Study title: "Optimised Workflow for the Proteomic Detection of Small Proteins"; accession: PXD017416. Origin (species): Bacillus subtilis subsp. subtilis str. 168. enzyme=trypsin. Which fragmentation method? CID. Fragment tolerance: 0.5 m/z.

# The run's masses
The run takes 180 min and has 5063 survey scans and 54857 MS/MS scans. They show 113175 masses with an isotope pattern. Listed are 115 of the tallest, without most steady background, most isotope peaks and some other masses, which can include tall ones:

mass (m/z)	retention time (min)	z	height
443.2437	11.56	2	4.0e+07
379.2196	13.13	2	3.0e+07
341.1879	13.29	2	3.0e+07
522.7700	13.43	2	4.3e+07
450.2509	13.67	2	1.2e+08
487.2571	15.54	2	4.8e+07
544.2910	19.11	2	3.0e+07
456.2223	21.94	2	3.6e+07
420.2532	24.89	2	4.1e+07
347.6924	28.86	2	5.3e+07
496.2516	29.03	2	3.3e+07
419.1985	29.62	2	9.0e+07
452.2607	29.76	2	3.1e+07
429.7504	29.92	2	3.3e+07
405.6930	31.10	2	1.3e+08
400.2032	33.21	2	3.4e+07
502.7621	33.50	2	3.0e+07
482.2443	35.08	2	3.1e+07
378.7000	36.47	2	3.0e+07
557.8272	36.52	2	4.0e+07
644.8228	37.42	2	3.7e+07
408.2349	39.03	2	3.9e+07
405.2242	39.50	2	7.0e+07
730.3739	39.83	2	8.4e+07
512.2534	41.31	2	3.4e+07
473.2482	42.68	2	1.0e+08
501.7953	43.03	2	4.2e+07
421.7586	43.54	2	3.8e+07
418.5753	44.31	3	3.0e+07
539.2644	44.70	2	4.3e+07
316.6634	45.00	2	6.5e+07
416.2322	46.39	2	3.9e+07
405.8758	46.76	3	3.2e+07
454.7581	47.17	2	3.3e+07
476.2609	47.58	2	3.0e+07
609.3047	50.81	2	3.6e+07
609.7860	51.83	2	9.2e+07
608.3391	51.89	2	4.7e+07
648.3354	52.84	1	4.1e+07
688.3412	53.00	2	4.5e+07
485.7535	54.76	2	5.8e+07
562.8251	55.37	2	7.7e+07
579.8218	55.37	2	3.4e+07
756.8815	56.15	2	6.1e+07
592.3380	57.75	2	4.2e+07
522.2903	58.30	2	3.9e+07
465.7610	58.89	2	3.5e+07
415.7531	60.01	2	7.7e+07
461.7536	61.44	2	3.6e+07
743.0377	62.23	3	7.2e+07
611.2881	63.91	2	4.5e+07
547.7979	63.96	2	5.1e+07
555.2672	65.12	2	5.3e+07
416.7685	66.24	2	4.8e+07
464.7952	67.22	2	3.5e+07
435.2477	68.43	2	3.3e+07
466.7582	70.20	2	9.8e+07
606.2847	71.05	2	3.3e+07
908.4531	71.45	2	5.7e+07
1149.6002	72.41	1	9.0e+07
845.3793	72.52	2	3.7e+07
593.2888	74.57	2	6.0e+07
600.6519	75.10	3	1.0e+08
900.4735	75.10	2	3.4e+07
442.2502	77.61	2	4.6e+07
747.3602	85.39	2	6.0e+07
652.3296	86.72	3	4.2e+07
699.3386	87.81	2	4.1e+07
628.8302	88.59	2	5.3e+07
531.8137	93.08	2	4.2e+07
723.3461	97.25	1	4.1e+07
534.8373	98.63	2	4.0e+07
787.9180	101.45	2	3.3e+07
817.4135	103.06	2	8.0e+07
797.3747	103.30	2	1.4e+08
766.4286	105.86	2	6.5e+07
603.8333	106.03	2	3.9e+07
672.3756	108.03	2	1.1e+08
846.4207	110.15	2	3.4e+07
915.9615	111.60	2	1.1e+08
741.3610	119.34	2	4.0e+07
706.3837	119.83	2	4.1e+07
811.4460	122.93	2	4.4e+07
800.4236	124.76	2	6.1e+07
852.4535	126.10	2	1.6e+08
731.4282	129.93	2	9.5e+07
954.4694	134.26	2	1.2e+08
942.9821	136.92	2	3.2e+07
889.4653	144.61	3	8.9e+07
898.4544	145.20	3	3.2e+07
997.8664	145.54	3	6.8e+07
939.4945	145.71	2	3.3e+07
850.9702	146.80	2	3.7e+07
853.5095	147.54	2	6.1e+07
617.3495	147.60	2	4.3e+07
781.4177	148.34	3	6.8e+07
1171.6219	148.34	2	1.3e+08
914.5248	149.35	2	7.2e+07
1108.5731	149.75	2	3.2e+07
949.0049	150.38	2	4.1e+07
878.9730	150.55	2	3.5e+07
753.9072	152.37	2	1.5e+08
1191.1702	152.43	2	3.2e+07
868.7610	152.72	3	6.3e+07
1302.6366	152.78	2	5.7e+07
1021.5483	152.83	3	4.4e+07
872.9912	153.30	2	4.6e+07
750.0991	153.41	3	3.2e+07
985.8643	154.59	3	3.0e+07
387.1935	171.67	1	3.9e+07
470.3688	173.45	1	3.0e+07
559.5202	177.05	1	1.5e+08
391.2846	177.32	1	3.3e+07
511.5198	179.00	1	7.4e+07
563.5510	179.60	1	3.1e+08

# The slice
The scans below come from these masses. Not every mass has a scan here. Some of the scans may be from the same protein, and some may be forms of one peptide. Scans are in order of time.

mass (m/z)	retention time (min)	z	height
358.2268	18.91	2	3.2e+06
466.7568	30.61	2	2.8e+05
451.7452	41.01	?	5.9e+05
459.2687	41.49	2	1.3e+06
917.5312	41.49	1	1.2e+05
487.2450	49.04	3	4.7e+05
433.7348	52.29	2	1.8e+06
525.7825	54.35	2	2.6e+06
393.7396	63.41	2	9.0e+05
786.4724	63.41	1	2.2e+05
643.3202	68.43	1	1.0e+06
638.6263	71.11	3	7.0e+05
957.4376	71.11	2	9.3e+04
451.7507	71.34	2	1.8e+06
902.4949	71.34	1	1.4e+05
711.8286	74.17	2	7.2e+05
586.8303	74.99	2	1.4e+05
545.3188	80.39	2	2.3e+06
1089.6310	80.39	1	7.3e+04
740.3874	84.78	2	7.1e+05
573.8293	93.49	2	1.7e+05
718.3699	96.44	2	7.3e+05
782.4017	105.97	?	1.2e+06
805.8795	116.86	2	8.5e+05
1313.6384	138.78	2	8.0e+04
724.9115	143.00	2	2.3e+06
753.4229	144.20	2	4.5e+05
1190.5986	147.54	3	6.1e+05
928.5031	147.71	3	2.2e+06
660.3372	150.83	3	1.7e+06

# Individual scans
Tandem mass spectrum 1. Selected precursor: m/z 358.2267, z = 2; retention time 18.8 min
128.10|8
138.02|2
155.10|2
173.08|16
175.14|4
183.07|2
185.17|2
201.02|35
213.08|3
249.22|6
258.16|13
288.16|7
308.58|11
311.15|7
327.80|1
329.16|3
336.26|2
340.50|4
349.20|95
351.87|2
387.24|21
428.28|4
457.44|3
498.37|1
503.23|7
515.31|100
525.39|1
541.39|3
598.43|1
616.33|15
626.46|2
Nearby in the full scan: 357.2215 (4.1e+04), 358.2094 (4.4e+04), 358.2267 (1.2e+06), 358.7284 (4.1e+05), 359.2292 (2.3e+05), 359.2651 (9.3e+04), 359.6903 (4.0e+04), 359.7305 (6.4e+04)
Ion assignments:
| m/z | ion |
|---|---|
| 173.08 | a2 |
| 175.14 | y1 |
| 183.07 | b2-H2O |
| 201.02 | b2 |
| 258.16 | b3 |
| 288.16 | y2 |
| 349.20 | precursor-H2O++ |
| 428.28 | b5 |
| 515.31 | y5 |
| 541.39 | b6 |
Best candidate: SIGLGIR
Match confidence: low, 55%

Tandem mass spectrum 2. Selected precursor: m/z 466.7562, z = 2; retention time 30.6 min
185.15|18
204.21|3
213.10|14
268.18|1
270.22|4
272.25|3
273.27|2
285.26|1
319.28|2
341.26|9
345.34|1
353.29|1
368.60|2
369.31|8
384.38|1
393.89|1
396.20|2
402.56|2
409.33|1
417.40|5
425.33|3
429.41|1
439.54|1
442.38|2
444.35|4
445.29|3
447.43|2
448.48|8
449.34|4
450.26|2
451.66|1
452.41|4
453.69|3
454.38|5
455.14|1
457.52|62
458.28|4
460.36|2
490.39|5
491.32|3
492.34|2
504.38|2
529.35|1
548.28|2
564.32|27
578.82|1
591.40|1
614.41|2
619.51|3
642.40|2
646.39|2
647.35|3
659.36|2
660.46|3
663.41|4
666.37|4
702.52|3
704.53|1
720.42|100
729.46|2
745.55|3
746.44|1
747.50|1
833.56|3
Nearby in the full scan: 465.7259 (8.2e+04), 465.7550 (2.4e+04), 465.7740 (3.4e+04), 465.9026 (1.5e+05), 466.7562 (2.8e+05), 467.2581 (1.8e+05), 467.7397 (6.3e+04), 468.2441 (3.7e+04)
Ion assignments:
| m/z | ion |
|---|---|
| 185.15 | a2 |
| 204.21 | y2 |
| 213.10 | b2 |
| 270.22 | b3 |
| 319.28 | y3 |
| 341.26 | a4 |
| 369.31 | b4 |
| 417.40 | y9++ |
| 452.41 | b5-H2O |
| 457.52 | precursor-H2O++ |
| 564.32 | y6 |
| 614.41 | b7 |
| 646.39 | y7-NH3 |
| 663.41 | y7 |
| 720.42 | y8 |
| 729.46 | b8 |
| 833.56 | y9 |
Best candidate: VIGVTGSN(deam)GK
Match confidence: high, 98%

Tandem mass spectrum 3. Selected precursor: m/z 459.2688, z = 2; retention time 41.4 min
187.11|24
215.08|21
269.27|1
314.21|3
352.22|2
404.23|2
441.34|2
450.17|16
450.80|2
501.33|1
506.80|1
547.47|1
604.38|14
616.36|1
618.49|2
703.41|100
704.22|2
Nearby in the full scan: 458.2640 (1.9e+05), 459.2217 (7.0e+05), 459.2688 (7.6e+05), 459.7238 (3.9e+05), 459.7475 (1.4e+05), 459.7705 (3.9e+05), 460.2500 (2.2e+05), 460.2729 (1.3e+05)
Ion assignments:
| m/z | ion |
|---|---|
| 187.11 | a2 |
| 215.08 | b2 |
| 314.21 | b3 |
| 404.23 | y3 |
| 450.17 | precursor-H2O++ |
| 604.38 | y5 |
| 703.41 | y6 |
| 704.22 | y6 M+1 |
Best candidate: TLVSIEQK
Match confidence: fairly high, 90%

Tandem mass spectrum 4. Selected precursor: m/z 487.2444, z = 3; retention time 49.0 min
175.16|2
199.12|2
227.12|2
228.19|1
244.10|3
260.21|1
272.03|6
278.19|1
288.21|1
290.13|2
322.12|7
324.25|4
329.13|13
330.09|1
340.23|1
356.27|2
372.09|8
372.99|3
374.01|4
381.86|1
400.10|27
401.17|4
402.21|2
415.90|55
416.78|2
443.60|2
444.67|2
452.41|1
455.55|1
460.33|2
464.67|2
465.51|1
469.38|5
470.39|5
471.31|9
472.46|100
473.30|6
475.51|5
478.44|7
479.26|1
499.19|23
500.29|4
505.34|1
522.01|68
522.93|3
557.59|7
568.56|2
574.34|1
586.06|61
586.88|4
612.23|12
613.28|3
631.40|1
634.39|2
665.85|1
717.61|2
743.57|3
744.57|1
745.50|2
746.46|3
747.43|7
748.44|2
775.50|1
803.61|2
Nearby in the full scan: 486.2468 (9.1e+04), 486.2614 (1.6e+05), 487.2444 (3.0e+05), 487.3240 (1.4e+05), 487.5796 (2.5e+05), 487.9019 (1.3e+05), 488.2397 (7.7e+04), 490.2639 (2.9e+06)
Ion assignments:
| m/z | ion |
|---|---|
| 329.13 | b3-H2O |
| 372.09 | y6++ or y10+++ |
| 400.10 | b4-H2O |
| 401.17 | b4-H2O M+1 |
| 415.90 | y7++ |
| 472.46 | y8++ |
| 499.19 | b5-H2O |
| 500.29 | b5-H2O M+1 |
| 522.01 | y9++ |
| 557.59 | y10++ |
| 586.06 | y11++ or b11++ |
| 612.23 | b6-H2O |
| 613.28 | b6-H2O M+1 |
| 743.57 | y6 |
| 744.57 | y6 M+1 |
Best candidate: EC(cam)GAVISPDKIDR
Match confidence: high, 99%

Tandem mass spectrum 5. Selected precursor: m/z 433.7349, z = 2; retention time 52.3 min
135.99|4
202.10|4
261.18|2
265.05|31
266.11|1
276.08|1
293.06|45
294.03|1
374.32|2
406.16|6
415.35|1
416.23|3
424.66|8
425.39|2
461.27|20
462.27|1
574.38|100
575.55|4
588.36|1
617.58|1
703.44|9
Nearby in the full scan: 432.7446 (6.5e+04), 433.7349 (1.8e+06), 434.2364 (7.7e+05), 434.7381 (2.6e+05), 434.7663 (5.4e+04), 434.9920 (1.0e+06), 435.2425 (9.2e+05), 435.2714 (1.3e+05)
Ion assignments:
| m/z | ion |
|---|---|
| 261.18 | y3 |
| 265.05 | a2 |
| 293.06 | b2 |
| 374.32 | y4 |
| 406.16 | b3 |
| 424.66 | precursor-H2O++ |
| 461.27 | y5 |
| 462.27 | y5 M+1 |
| 574.38 | y6 |
| 575.55 | y6 M+1 |
| 588.36 | b5-H2O |
| 703.44 | y7 |
Best candidate: YEISIGGK
Match confidence: high, 99%

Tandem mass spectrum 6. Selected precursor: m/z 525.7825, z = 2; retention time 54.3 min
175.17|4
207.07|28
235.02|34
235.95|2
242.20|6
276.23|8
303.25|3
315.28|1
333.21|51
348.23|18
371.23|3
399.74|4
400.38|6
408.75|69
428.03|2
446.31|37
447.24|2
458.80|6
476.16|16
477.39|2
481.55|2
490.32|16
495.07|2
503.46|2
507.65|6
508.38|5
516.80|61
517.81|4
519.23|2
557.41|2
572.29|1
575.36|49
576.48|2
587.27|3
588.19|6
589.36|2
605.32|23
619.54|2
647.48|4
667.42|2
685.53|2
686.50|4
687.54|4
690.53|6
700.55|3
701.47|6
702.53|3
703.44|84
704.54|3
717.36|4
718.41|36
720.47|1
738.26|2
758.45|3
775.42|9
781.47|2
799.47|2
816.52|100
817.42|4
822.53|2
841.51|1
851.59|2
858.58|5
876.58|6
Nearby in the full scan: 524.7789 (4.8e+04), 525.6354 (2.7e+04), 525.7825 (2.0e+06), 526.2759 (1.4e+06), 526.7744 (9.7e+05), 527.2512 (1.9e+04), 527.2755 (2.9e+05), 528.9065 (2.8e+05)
Ion assignments:
| m/z | ion |
|---|---|
| 175.17 | y1 |
| 207.07 | a2 |
| 235.02 | b2 |
| 276.23 | y2 |
| 333.21 | y3 |
| 348.23 | b3 |
| 408.75 | y7++ |
| 446.31 | y4 |
| 447.24 | y4 M+1 |
| 476.16 | b4 |
| 490.32 | y8++ |
| 516.80 | precursor-H2O++ |
| 575.36 | y5 |
| 576.48 | y5 M+1 |
| 587.27 | b5-H2O |
| 605.32 | b5 |
| 701.47 | b6-NH3 |
| 702.53 | b6-NH3 M+1 |
| 703.44 | y6 |
| 704.54 | y6 M+1 |
| 718.41 | b6 |
| 758.45 | b7-NH3 |
| 775.42 | b7 |
| 816.52 | y7 |
| 817.42 | y7 M+1 |
| 876.58 | b8 |
Best candidate: AYLQELGTR
Match confidence: high, 99%

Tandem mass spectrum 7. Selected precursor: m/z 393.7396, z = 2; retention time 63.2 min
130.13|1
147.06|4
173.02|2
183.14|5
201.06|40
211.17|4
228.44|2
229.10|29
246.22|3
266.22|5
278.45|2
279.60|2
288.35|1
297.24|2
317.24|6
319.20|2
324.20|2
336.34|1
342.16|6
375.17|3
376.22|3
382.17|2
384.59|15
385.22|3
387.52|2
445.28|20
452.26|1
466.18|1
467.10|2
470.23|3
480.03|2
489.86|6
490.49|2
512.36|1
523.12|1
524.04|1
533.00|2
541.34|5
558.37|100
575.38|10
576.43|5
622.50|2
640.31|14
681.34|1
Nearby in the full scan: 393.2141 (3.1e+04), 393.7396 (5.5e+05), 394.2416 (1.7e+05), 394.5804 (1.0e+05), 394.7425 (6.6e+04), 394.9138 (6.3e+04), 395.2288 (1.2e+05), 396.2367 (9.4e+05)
Ion assignments:
| m/z | ion |
|---|---|
| 147.06 | y1 |
| 201.06 | a2 |
| 211.17 | b2-H2O |
| 229.10 | b2 |
| 246.22 | y2 |
| 317.24 | y3 |
| 342.16 | b3 |
| 384.59 | precursor-H2O++ |
| 445.28 | y4 |
| 470.23 | b4 |
| 558.37 | y5 |
| 640.31 | b6 |
Best candidate: DLLQAVK
Match confidence: high, 99%

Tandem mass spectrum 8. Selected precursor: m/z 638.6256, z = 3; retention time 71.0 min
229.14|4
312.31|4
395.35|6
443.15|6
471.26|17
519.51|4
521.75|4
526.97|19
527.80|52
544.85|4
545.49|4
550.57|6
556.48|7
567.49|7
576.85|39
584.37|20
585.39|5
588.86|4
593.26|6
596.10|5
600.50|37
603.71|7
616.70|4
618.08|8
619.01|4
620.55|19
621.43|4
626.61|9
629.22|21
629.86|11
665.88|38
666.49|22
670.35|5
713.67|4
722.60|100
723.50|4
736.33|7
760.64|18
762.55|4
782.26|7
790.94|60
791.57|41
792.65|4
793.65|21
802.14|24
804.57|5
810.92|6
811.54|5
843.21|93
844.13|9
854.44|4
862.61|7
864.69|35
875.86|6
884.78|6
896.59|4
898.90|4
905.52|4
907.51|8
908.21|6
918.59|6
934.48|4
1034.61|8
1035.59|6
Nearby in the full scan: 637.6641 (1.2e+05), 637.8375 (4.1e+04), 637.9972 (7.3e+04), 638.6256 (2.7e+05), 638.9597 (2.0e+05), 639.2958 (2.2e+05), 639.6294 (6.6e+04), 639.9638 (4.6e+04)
Ion assignments:
| m/z | ion |
|---|---|
| 395.35 | y3 |
| 471.26 | b4 |
| 526.97 | y8++ |
| 527.80 | y12+++ |
| 576.85 | y13+++ |
| 584.37 | b5 or y9++ |
| 600.50 | y14+++ |
| 665.88 | y10++ |
| 722.60 | y11++ |
| 760.64 | b12++ |
| 790.94 | y12++ |
| 802.14 | b13-H2O++ |
| 810.92 | b13++ |
| 864.69 | y13++ |
| 896.59 | y7 |
Best candidate: DAFHIYDRDEQETFK
Match confidence: high, 99%

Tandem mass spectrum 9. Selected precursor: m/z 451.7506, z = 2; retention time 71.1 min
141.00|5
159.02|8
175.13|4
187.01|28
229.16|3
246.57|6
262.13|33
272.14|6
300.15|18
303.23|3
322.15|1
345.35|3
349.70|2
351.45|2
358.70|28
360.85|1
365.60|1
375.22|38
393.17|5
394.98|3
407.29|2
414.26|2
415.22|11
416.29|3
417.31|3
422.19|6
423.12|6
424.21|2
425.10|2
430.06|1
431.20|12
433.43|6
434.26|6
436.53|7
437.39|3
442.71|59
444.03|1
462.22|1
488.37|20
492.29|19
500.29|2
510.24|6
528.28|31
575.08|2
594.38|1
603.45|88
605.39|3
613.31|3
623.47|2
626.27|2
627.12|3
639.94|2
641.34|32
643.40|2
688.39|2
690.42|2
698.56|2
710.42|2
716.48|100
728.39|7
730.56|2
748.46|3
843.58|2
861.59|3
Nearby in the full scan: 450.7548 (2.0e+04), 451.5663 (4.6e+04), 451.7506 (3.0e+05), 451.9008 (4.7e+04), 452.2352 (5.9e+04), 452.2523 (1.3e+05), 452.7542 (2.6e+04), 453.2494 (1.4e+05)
Ion assignments:
| m/z | ion |
|---|---|
| 159.02 | a2 |
| 175.13 | y1 |
| 187.01 | b2 |
| 262.13 | y2 |
| 272.14 | a3 |
| 300.15 | b3 |
| 358.70 | y6++ |
| 375.22 | y3 |
| 415.22 | b4 |
| 416.29 | b4 M+1 |
| 442.71 | precursor-H2O++ |
| 488.37 | y4 |
| 500.29 | a5 |
| 510.24 | b5-H2O |
| 528.28 | b5 |
| 603.45 | y5 |
| 623.47 | b6-H2O |
| 641.34 | b6 |
| 716.48 | y6 |
| 728.39 | b7 |
Best candidate: GEIDLLSR
Match confidence: high, 99%

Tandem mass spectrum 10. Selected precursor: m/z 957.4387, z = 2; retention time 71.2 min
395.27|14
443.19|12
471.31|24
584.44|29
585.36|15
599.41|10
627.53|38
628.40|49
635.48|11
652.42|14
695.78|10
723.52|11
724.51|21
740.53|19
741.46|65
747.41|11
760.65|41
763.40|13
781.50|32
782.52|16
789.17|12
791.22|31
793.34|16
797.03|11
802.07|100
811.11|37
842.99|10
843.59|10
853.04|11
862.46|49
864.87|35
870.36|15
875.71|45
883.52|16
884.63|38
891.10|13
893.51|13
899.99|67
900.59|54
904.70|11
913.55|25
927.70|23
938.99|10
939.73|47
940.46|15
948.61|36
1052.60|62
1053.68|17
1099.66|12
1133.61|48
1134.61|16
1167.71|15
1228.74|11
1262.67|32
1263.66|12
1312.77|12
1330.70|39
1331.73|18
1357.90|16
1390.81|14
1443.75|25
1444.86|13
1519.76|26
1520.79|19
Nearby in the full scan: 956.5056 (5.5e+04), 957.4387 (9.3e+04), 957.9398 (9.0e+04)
Same neutral mass as scan 8, at another charge and at about the same time. Recurring here: scan 8's b4, b12++, b13++, y3, y12++ and y13++.
Ion assignments:
| m/z | ion |
|---|---|
| 395.27 | y3 |
| 471.31 | b4 |
| 584.44 | b5 or y9++ |
| 635.48 | y5-NH3 |
| 652.42 | y5 |
| 747.41 | b6 |
| 760.65 | b12++ |
| 763.40 | y6-H2O |
| 781.50 | y6 |
| 782.52 | y6 M+1 |
| 791.22 | y12++ |
| 811.11 | b13++ |
| 862.46 | b7 |
| 864.87 | y13++ |
| 884.63 | b14++ |
| 899.99 | y14++ |
| 948.61 | precursor-H2O++ |
| 1052.60 | y8 |
| 1053.68 | y8 M+1 |
| 1133.61 | b9 |
| 1134.61 | b9 M+1 |
| 1167.71 | y9 |
| 1262.67 | b10 |
| 1263.66 | b10 M+1 |
| 1330.70 | y10 |
| 1331.73 | y10 M+1 |
| 1390.81 | b11 |
| 1443.75 | y11 |
| 1444.86 | y11 M+1 |
| 1519.76 | b12 |
| 1520.79 | b12 M+1 |
Best candidate: DAFHIYDRDEQETFK
Match confidence: high, 99%

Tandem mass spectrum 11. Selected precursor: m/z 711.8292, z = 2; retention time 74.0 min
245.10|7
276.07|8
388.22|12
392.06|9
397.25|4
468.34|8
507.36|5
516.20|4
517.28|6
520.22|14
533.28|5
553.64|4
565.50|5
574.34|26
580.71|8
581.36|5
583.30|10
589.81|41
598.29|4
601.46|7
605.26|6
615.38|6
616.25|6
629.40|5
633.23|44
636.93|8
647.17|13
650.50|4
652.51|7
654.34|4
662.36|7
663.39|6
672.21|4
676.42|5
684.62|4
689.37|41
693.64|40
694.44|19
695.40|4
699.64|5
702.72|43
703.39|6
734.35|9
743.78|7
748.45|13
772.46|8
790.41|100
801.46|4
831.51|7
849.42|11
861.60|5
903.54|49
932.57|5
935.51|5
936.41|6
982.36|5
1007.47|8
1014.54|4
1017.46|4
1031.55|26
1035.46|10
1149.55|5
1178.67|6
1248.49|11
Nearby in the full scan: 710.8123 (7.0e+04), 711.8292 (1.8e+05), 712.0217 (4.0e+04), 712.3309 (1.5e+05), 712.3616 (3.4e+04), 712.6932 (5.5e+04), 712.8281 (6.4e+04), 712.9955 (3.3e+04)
Ion assignments:
| m/z | ion |
|---|---|
| 245.10 | b2 |
| 388.22 | y3 |
| 392.06 | b3 |
| 517.28 | y4 |
| 520.22 | b4 |
| 574.34 | y5 |
| 589.81 | y10++ |
| 605.26 | a5 |
| 615.38 | b5-H2O |
| 616.25 | b5-NH3 |
| 633.23 | b5 |
| 654.34 | y11++ |
| 689.37 | y6 |
| 702.72 | precursor-H2O++ |
| 734.35 | b6 |
| 772.46 | y7-H2O |
| 790.41 | y7 |
| 831.51 | b7-H2O |
| 849.42 | b7 |
| 903.54 | y8 |
| 1007.47 | a9 |
| 1014.54 | y9-NH3 |
| 1017.46 | b9-H2O |
| 1031.55 | y9 |
| 1035.46 | b9 |
| 1149.55 | b10 |
| 1178.67 | y10 |
| 1248.49 | b11 |
Best candidate: DEFQLTDGENVR
Match confidence: high, 99%

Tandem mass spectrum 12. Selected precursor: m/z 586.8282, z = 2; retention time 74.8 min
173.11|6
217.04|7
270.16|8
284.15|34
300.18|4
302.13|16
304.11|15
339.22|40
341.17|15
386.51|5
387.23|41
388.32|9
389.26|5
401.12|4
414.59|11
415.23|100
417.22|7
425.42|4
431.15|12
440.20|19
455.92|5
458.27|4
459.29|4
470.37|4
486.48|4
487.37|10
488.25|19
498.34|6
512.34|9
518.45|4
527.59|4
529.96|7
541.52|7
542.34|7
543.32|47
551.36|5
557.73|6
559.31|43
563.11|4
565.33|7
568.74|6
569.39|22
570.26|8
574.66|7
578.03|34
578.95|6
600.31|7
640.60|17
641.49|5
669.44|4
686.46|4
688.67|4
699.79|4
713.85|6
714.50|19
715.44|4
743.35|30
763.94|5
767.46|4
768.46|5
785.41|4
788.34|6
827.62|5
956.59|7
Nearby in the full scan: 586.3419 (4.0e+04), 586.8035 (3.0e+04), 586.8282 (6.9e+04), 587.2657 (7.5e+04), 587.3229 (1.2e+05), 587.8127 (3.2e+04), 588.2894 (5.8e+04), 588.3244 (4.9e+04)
Ion assignments:
| m/z | ion |
|---|---|
| 217.04 | b2 |
| 414.59 | y7++ |
| 431.15 | a4 |
| 487.37 | y4 |
| 543.32 | y9++ |
| 578.03 | precursor-H2O++ |
| 600.31 | y5 |
| 669.44 | b6-NH3 |
| 686.46 | b6 |
| 714.50 | y6 |
| 715.44 | y6 M+1 |
| 767.46 | b7-H2O |
| 768.46 | b7-NH3 |
| 785.41 | b7 |
| 827.62 | y7 |
| 956.59 | y8 |
Best candidate: SEELNLVLQK
Match confidence: fairly high, 85%

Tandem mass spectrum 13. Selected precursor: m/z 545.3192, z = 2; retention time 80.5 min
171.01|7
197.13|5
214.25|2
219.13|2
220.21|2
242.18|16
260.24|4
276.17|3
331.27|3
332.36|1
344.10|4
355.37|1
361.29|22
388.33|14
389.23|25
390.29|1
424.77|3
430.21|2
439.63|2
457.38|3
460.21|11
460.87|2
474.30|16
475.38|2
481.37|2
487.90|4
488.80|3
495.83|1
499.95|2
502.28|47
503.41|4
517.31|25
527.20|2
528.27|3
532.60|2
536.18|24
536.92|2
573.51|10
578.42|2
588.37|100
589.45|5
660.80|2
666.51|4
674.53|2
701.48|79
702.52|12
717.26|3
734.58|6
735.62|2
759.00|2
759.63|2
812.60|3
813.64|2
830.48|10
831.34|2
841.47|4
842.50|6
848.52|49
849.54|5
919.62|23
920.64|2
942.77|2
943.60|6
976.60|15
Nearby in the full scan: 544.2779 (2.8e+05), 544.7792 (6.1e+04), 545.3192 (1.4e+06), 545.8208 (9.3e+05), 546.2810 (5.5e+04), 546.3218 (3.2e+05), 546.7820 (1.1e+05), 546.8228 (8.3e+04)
Ion assignments:
| m/z | ion |
|---|---|
| 171.01 | b2 |
| 242.18 | b3 |
| 260.24 | y2 |
| 331.27 | y3 |
| 361.29 | a4 |
| 388.33 | y4 |
| 389.23 | b4 |
| 390.29 | b4 M+1 |
| 424.77 | y8++ |
| 460.21 | y9++ |
| 474.30 | a5 |
| 502.28 | b5 |
| 503.41 | b5 M+1 |
| 517.31 | y5 |
| 536.18 | precursor-H2O++ |
| 573.51 | b6 |
| 588.37 | y6 |
| 589.45 | y6 M+1 |
| 701.48 | y7 |
| 702.52 | y7 M+1 |
| 812.60 | b9-H2O |
| 813.64 | b9-H2O M+1 |
| 830.48 | b9 |
| 831.34 | b9 M+1 |
| 848.52 | y8 |
| 849.54 | y8 M+1 |
| 919.62 | y9 |
| 920.64 | y9 M+1 |
| 943.60 | b10 |
| 976.60 | y10 |
Best candidate: LGAFIAEGALK
Match confidence: high, 99%

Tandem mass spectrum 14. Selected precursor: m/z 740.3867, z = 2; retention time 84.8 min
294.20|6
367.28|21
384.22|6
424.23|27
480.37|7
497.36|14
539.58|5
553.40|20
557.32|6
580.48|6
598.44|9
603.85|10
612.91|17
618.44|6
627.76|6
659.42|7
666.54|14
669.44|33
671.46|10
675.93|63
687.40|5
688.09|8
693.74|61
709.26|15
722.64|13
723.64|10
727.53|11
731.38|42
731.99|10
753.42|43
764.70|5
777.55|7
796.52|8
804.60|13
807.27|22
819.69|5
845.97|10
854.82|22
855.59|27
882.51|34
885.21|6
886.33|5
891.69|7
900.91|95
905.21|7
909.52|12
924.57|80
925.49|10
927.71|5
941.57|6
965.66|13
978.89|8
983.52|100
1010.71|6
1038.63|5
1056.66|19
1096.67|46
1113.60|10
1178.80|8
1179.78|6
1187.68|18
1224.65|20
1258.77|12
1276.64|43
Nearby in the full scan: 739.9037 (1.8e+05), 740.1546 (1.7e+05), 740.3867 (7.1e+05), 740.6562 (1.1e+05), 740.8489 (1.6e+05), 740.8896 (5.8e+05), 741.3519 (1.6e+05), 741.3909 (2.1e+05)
Ion assignments:
| m/z | ion |
|---|---|
| 367.28 | y3 or b4-NH3 |
| 384.22 | b4 |
| 424.23 | y4 |
| 480.37 | b5-NH3 |
| 497.36 | b5 |
| 553.40 | y5 |
| 580.48 | b6-H2O |
| 598.44 | b6 |
| 603.85 | y11-H2O++ |
| 612.91 | y11++ |
| 666.54 | y6 |
| 669.44 | y12++ |
| 727.53 | b7 |
| 731.38 | precursor-H2O++ |
| 753.42 | y7 |
| 796.52 | b8-H2O |
| 882.51 | y8 |
| 909.52 | b9-H2O |
| 927.71 | b9 |
| 983.52 | y9 |
| 1038.63 | b10-H2O |
| 1056.66 | b10 |
| 1096.67 | y10 |
| 1113.60 | b11 |
| 1224.65 | y11 |
| 1258.77 | b12-H2O |
| 1276.64 | b12 |
Best candidate: AAIQLTESLEGYGK
Match confidence: high, 99%

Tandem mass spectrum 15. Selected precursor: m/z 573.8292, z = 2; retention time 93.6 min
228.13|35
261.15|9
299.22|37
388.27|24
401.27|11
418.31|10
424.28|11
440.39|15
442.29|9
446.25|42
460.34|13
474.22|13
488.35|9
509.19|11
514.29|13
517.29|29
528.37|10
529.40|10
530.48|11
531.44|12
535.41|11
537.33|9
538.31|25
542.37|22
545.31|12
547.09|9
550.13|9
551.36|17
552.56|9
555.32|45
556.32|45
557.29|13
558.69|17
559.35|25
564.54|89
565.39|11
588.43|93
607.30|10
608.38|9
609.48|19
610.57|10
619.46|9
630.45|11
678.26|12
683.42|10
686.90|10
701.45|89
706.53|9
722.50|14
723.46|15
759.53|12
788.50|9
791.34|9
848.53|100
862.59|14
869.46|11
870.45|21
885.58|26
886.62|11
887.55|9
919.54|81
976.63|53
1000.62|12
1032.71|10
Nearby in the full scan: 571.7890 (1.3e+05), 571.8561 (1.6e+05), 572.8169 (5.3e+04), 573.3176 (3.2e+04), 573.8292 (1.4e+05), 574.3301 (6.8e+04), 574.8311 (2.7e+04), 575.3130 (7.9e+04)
Compared with scan 13, the neutral mass is about 57.02 Da heavier. The peaks in common include that scan's y4, y5, y6, y7, y8, y9, y9++ and y10. Shifted by that mass: that scan's b2 to 228.13, b3 to 299.22, b4 to 446.25, b5 to 559.35, b6 to 630.45.
Ion assignments:
| m/z | ion |
|---|---|
| 228.13 | b2 |
| 299.22 | b3 |
| 388.27 | y4 |
| 418.31 | a4 |
| 446.25 | b4 |
| 460.34 | y9++ |
| 517.29 | y5 |
| 559.35 | b5 |
| 564.54 | precursor-H2O++ |
| 588.43 | y6 |
| 630.45 | b6 |
| 683.42 | y7-H2O |
| 701.45 | y7 |
| 759.53 | b7 |
| 848.53 | y8 |
| 869.46 | b9-H2O |
| 919.54 | y9 |
| 976.63 | y10 |
| 1000.62 | b10 |
Best candidate: (cam)-LGAFIAEGALK
Match confidence: medium, 80%

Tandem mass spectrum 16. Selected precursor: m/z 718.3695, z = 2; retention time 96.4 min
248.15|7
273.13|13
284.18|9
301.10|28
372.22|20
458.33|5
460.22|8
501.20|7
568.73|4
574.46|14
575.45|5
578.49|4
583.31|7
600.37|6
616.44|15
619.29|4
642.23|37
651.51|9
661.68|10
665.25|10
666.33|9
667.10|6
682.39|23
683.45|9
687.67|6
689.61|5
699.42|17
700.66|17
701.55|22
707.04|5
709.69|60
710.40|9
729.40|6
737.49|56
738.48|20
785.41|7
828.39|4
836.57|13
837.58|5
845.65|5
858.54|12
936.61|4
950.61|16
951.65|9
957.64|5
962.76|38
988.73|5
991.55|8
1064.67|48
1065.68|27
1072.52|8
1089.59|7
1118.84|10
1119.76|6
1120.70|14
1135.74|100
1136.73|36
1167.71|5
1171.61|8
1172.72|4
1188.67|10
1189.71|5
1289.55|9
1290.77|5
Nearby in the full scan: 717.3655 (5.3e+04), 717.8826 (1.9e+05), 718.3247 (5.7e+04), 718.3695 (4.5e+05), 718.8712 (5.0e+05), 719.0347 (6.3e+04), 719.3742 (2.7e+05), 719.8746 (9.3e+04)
Ion assignments: no assignments
Best candidate: not identified

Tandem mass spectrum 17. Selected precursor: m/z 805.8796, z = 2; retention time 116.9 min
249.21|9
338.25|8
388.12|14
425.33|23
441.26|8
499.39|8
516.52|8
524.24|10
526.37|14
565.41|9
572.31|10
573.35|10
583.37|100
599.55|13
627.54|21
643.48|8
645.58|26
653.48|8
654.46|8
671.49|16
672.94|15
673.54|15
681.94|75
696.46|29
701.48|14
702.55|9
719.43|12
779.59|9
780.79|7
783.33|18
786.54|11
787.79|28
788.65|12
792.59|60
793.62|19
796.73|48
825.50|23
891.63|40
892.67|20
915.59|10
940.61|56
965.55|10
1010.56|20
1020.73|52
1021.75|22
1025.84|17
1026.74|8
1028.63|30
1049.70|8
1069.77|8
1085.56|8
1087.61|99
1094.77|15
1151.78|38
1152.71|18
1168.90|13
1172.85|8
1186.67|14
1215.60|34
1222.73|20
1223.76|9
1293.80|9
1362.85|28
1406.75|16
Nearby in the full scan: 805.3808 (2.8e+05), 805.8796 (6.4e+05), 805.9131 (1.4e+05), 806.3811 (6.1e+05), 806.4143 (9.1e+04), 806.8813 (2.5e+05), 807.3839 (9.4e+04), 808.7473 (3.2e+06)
Ion assignments:
| m/z | ion |
|---|---|
| 249.21 | b2 |
| 338.25 | y2 |
| 425.33 | y3 |
| 524.24 | b4 |
| 526.37 | y4 |
| 565.41 | y5-H2O |
| 583.37 | y5 |
| 599.55 | y10-H2O++ |
| 643.48 | a5 |
| 653.48 | b5-H2O |
| 671.49 | b5 |
| 681.94 | y11++ |
| 696.46 | y6 |
| 786.54 | b6 |
| 796.73 | precursor-H2O++ |
| 825.50 | y7 |
| 915.59 | b7 |
| 940.61 | y8 |
| 1010.56 | b8-H2O |
| 1028.63 | b8 |
| 1069.77 | y9-H2O |
| 1085.56 | b9 |
| 1087.61 | y9 |
| 1186.67 | b10 |
| 1215.60 | y10 |
| 1362.85 | y11 |
Best candidate: TFFQFDELGTSYR
Match confidence: high, 99%

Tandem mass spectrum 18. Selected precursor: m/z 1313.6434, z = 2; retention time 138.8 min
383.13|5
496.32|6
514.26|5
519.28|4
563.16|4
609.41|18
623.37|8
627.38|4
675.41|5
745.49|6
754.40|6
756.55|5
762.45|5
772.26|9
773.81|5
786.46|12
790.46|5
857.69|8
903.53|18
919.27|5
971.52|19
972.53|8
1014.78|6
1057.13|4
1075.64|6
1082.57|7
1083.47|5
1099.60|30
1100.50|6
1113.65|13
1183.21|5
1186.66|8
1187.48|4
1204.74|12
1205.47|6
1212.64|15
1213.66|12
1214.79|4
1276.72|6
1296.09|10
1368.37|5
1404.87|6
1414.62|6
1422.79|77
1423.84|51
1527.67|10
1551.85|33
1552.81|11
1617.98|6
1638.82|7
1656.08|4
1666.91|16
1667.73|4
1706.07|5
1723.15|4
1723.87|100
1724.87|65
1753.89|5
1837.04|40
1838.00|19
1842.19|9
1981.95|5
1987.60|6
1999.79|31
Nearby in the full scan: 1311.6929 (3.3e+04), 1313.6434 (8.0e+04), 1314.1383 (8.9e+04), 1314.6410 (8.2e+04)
Ion assignments:
| m/z | ion |
|---|---|
| 383.13 | b4-H2O |
| 496.32 | b5-H2O |
| 514.26 | b5 |
| 519.28 | y4-NH3 |
| 609.41 | b6-H2O |
| 623.37 | y5 |
| 627.38 | b6 |
| 762.45 | a7 |
| 786.46 | y6 |
| 790.46 | b7 |
| 903.53 | b8 |
| 919.27 | y16++ |
| 971.52 | y8 |
| 972.53 | y8 M+1 |
| 1057.13 | y18++ |
| 1075.64 | b10 |
| 1082.57 | y9-NH3 |
| 1083.47 | y9-NH3 M+1 |
| 1099.60 | y9 |
| 1100.50 | y9 M+1 |
| 1113.65 | y19++ |
| 1186.66 | b11-H2O |
| 1187.48 | b11-H2O M+1 |
| 1204.74 | b11 |
| 1212.64 | y10 |
| 1213.66 | y10 M+1 |
| 1404.87 | y12-H2O |
| 1422.79 | y12 |
| 1423.84 | y12 M+1 |
| 1551.85 | y13 |
| 1552.81 | y13 M+1 |
| 1638.82 | b15-NH3 |
| 1656.08 | b15 |
| 1666.91 | y14 |
| 1667.73 | y14 M+1 |
| 1723.87 | y15 |
| 1724.87 | y15 M+1 |
| 1837.04 | y16 |
| 1838.00 | y16 M+1 |
| 1981.95 | y17-H2O |
| 1999.79 | y17 |
Best candidate: EDGVLIYIGDEPLLQNAYSC(cam)QTK
Match confidence: high, 99%

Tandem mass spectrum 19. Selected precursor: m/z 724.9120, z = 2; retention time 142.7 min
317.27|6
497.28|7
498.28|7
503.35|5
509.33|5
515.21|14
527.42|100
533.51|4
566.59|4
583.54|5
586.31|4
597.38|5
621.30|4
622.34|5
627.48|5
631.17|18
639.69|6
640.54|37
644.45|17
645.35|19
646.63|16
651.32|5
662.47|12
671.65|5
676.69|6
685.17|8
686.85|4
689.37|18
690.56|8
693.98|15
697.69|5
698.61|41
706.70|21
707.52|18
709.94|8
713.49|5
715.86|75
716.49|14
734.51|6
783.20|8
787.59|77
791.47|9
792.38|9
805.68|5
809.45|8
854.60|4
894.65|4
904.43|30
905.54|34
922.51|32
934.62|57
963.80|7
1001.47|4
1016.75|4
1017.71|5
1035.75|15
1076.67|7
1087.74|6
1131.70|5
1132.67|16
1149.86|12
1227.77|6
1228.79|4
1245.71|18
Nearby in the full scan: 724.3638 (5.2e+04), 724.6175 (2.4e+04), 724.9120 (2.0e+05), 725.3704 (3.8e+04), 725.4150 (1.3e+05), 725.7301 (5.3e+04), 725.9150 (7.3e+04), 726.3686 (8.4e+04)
Ion assignments:
| m/z | ion |
|---|---|
| 317.27 | y3 |
| 497.28 | b5-H2O |
| 498.28 | b5-NH3 |
| 515.21 | b5 |
| 527.42 | y5 |
| 640.54 | y6 |
| 644.45 | b6-H2O |
| 645.35 | b6-NH3 |
| 662.47 | b6 |
| 715.86 | precursor-H2O++ |
| 787.59 | y7 |
| 791.47 | b7-H2O |
| 809.45 | b7 |
| 904.43 | b8-H2O |
| 905.54 | b8-NH3 |
| 922.51 | b8 |
| 934.62 | y8 |
| 1017.71 | y9-H2O |
| 1035.75 | y9 |
| 1131.70 | y10-H2O |
| 1132.67 | b10 |
| 1149.86 | y10 |
| 1227.77 | b11-H2O |
| 1245.71 | b11 |
Best candidate: GIENTFFIPILGK
Match confidence: high, 99%

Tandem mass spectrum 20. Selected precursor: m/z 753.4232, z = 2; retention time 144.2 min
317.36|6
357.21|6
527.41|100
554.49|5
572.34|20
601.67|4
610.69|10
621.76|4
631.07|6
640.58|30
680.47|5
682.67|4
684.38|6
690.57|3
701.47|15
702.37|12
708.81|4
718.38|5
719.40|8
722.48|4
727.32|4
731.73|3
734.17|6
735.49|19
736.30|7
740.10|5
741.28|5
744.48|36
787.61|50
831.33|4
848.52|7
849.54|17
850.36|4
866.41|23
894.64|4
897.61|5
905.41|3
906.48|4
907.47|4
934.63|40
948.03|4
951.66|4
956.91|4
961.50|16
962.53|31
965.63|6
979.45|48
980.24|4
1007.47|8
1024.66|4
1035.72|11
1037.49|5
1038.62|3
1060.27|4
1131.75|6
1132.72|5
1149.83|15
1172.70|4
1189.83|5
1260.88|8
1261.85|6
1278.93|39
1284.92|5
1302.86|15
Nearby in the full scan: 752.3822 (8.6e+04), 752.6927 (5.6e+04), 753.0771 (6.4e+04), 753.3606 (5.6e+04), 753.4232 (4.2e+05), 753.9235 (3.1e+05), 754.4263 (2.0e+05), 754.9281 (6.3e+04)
Compared with scan 19, the neutral mass is about 57.02 Da heavier. Shared peaks include scan 19's y3, y5, y6, y7, y8, y9 and y10. Moved by the same mass: that scan's b5 to 572.34, b6 to 719.40, b7 to 866.41, b8 to 979.45, b10 to 1189.83.
Ion assignments:
| m/z | ion |
|---|---|
| 317.36 | y3 |
| 357.21 | b3 |
| 527.41 | y5 |
| 554.49 | b5-H2O |
| 572.34 | b5 |
| 640.58 | y6 |
| 701.47 | b6-H2O |
| 719.40 | b6 |
| 744.48 | precursor-H2O++ |
| 787.61 | y7 |
| 848.52 | b7-H2O |
| 849.54 | b7-NH3 |
| 850.36 | b7-NH3 M+1 |
| 866.41 | b7 |
| 934.63 | y8 |
| 961.50 | b8-H2O |
| 962.53 | b8-NH3 |
| 979.45 | b8 |
| 1035.72 | y9 |
| 1131.75 | y10-H2O |
| 1149.83 | y10 |
| 1172.70 | b10-NH3 |
| 1189.83 | b10 |
| 1260.88 | y11-H2O |
| 1278.93 | y11 |
| 1284.92 | b11-H2O |
| 1302.86 | b11 |
Best candidate: (cam)-GIENTFFIPILGK
Match confidence: medium, 65%

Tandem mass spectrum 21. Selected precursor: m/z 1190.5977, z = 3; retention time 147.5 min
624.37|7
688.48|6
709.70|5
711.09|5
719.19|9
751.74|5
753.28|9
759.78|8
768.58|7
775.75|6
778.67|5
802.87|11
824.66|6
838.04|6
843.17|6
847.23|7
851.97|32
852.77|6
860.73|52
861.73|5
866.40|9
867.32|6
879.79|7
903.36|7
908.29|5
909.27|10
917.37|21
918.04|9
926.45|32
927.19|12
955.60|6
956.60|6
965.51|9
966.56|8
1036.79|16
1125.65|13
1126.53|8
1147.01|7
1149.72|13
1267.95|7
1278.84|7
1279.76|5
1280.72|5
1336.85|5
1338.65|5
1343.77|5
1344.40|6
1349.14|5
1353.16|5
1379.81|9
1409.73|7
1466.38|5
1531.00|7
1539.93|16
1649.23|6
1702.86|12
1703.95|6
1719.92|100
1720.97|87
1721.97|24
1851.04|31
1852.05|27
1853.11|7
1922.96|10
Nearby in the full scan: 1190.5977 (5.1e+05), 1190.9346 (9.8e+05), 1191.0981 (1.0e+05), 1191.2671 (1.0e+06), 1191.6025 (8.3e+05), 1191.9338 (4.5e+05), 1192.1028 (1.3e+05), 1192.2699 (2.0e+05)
Ion assignments:
| m/z | ion |
|---|---|
| 624.37 | y6 |
| 719.19 | b14++ |
| 753.28 | y7 |
| 768.58 | b15++ |
| 860.73 | b17++ |
| 866.40 | y8 |
| 867.32 | y8 M+1 |
| 955.60 | b9 |
| 965.51 | y9 |
| 1036.79 | y10 |
| 1125.65 | b11 |
| 1126.53 | b11 M+1 |
| 1149.72 | y11 |
| 1267.95 | b24++ |
| 1278.84 | y12 |
| 1343.77 | b26-H2O++ |
| 1379.81 | y13 |
| 1702.86 | y16-NH3 |
| 1703.95 | y16-NH3 M+1 |
| 1719.92 | y16 |
| 1720.97 | y16 M+1 |
| 1851.04 | b18 or y17 |
Best candidate: TGGNFNNHIGLPLTVLAMPENTEIAVLEMGMSAK
Match confidence: fairly high, 90%

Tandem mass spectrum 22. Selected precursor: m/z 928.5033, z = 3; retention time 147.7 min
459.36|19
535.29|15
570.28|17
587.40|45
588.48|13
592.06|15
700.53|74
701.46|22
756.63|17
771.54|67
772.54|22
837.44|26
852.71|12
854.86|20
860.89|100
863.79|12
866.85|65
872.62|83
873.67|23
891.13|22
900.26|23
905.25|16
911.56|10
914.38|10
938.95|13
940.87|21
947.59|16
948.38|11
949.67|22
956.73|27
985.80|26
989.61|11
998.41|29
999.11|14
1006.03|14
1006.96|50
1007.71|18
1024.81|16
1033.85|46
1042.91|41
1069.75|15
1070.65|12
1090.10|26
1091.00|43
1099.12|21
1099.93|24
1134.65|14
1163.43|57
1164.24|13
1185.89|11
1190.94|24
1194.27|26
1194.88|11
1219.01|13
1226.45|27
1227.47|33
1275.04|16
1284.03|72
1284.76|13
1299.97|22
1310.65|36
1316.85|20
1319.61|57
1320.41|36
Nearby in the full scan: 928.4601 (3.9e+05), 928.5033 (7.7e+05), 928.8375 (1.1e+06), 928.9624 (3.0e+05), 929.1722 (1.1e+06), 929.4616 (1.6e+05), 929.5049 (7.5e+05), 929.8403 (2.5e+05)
Ion assignments:
| m/z | ion |
|---|---|
| 459.36 | y4 |
| 587.40 | y5 |
| 588.48 | y5 M+1 |
| 700.53 | y6 |
| 701.46 | y6 M+1 |
| 771.54 | y7 |
| 772.54 | y7 M+1 |
| 866.85 | y24+++ |
| 872.62 | y8 |
| 873.67 | y8 M+1 |
| 891.13 | b17-H2O++ |
| 900.26 | b17++ |
| 947.59 | b18-H2O++ |
| 956.73 | b18++ |
| 985.80 | y9 |
| 1006.96 | b19++ |
| 1033.85 | b20-H2O++ |
| 1042.91 | b20++ |
| 1069.75 | y10-NH3 |
| 1070.65 | y10-NH3 M+1 |
| 1099.12 | b21++ |
| 1163.43 | b22++ |
| 1227.47 | b23++ |
| 1284.03 | b24++ |
| 1316.85 | y12 |
| 1319.61 | b25++ |
Best candidate: SVPNPPENHAVILVDDTLTALQQLAK
Match confidence: fairly high, 90%

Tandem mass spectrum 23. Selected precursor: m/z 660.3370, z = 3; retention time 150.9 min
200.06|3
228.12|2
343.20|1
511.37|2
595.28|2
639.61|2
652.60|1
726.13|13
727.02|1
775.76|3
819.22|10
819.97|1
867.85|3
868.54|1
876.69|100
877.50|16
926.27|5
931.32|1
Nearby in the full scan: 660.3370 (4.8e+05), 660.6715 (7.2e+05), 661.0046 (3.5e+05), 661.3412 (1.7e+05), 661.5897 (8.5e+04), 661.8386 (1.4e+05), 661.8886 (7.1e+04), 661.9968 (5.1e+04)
Ion assignments: no assignments
Best candidate: unknown

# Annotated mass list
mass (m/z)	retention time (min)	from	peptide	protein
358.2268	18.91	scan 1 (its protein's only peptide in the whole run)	SIGLGIR (uncertain)	Anti-repressor SinI family (A0A0D1KSM0), if the peptide is right (rests on one peptide)
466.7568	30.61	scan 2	VIGVTGSN(deam)GK	murF
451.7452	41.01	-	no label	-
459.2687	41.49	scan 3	TLVSIEQK	yxjI
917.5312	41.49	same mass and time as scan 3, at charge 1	TLVSIEQK	yxjI
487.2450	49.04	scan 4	EC(cam)GAVISPDKIDR	murF
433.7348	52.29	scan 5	YEISIGGK	yxjI
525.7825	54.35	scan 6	AYLQELGTR	murF
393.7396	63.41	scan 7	DLLQAVK	murF
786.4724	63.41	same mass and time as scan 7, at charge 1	DLLQAVK	murF
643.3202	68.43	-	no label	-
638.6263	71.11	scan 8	DAFHIYDRDEQETFK	yxjI
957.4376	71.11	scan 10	DAFHIYDRDEQETFK	yxjI
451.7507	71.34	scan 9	GEIDLLSR	murF
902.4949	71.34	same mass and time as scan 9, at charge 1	GEIDLLSR	murF
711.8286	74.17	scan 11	DEFQLTDGENVR	yxjI
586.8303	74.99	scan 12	SEELNLVLQK	sbcC
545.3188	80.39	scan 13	LGAFIAEGALK	murF
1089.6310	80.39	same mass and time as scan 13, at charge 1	LGAFIAEGALK	murF
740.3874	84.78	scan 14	AAIQLTESLEGYGK	murF
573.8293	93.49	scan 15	(cam)-LGAFIAEGALK (uncertain)	murF, if the peptide is right
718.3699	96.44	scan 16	no label	-
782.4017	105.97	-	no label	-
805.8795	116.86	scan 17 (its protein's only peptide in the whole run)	TFFQFDELGTSYR	pbuG (rests on one peptide)
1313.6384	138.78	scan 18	EDGVLIYIGDEPLLQNAYSC(cam)QTK	murF
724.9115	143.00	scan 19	GIENTFFIPILGK	murF
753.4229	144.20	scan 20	(cam)-GIENTFFIPILGK (uncertain)	murF, if the peptide is right
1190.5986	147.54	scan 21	TGGNFNNHIGLPLTVLAMPENTEIAVLEMGMSAK	murF
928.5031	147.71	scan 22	SVPNPPENHAVILVDDTLTALQQLAK	murF
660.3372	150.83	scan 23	no label	-

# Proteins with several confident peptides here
- Scans 2, 4, 6, 7, 9, 13, 14, 18, 19, 21 and 22: 11 peptides of UDP-N-acetylmuramoyl-tripeptide--D-alanyl-D-alanine ligase (murF, P96613). These scans cover residues 73-117, 137-178, 217-239, 267-279, 341-354, 375-387, 394-404 and 419-425 of its 457 residues. Scans 15 and 20 may belong here too.
- Scans 3, 5, 8, 10 and 11: 4 peptides of Uncharacterized protein YxjI (yxjI, P94352). These scans cover residues 15-29, 50-57, 65-72 and 104-115 of its 162 residues.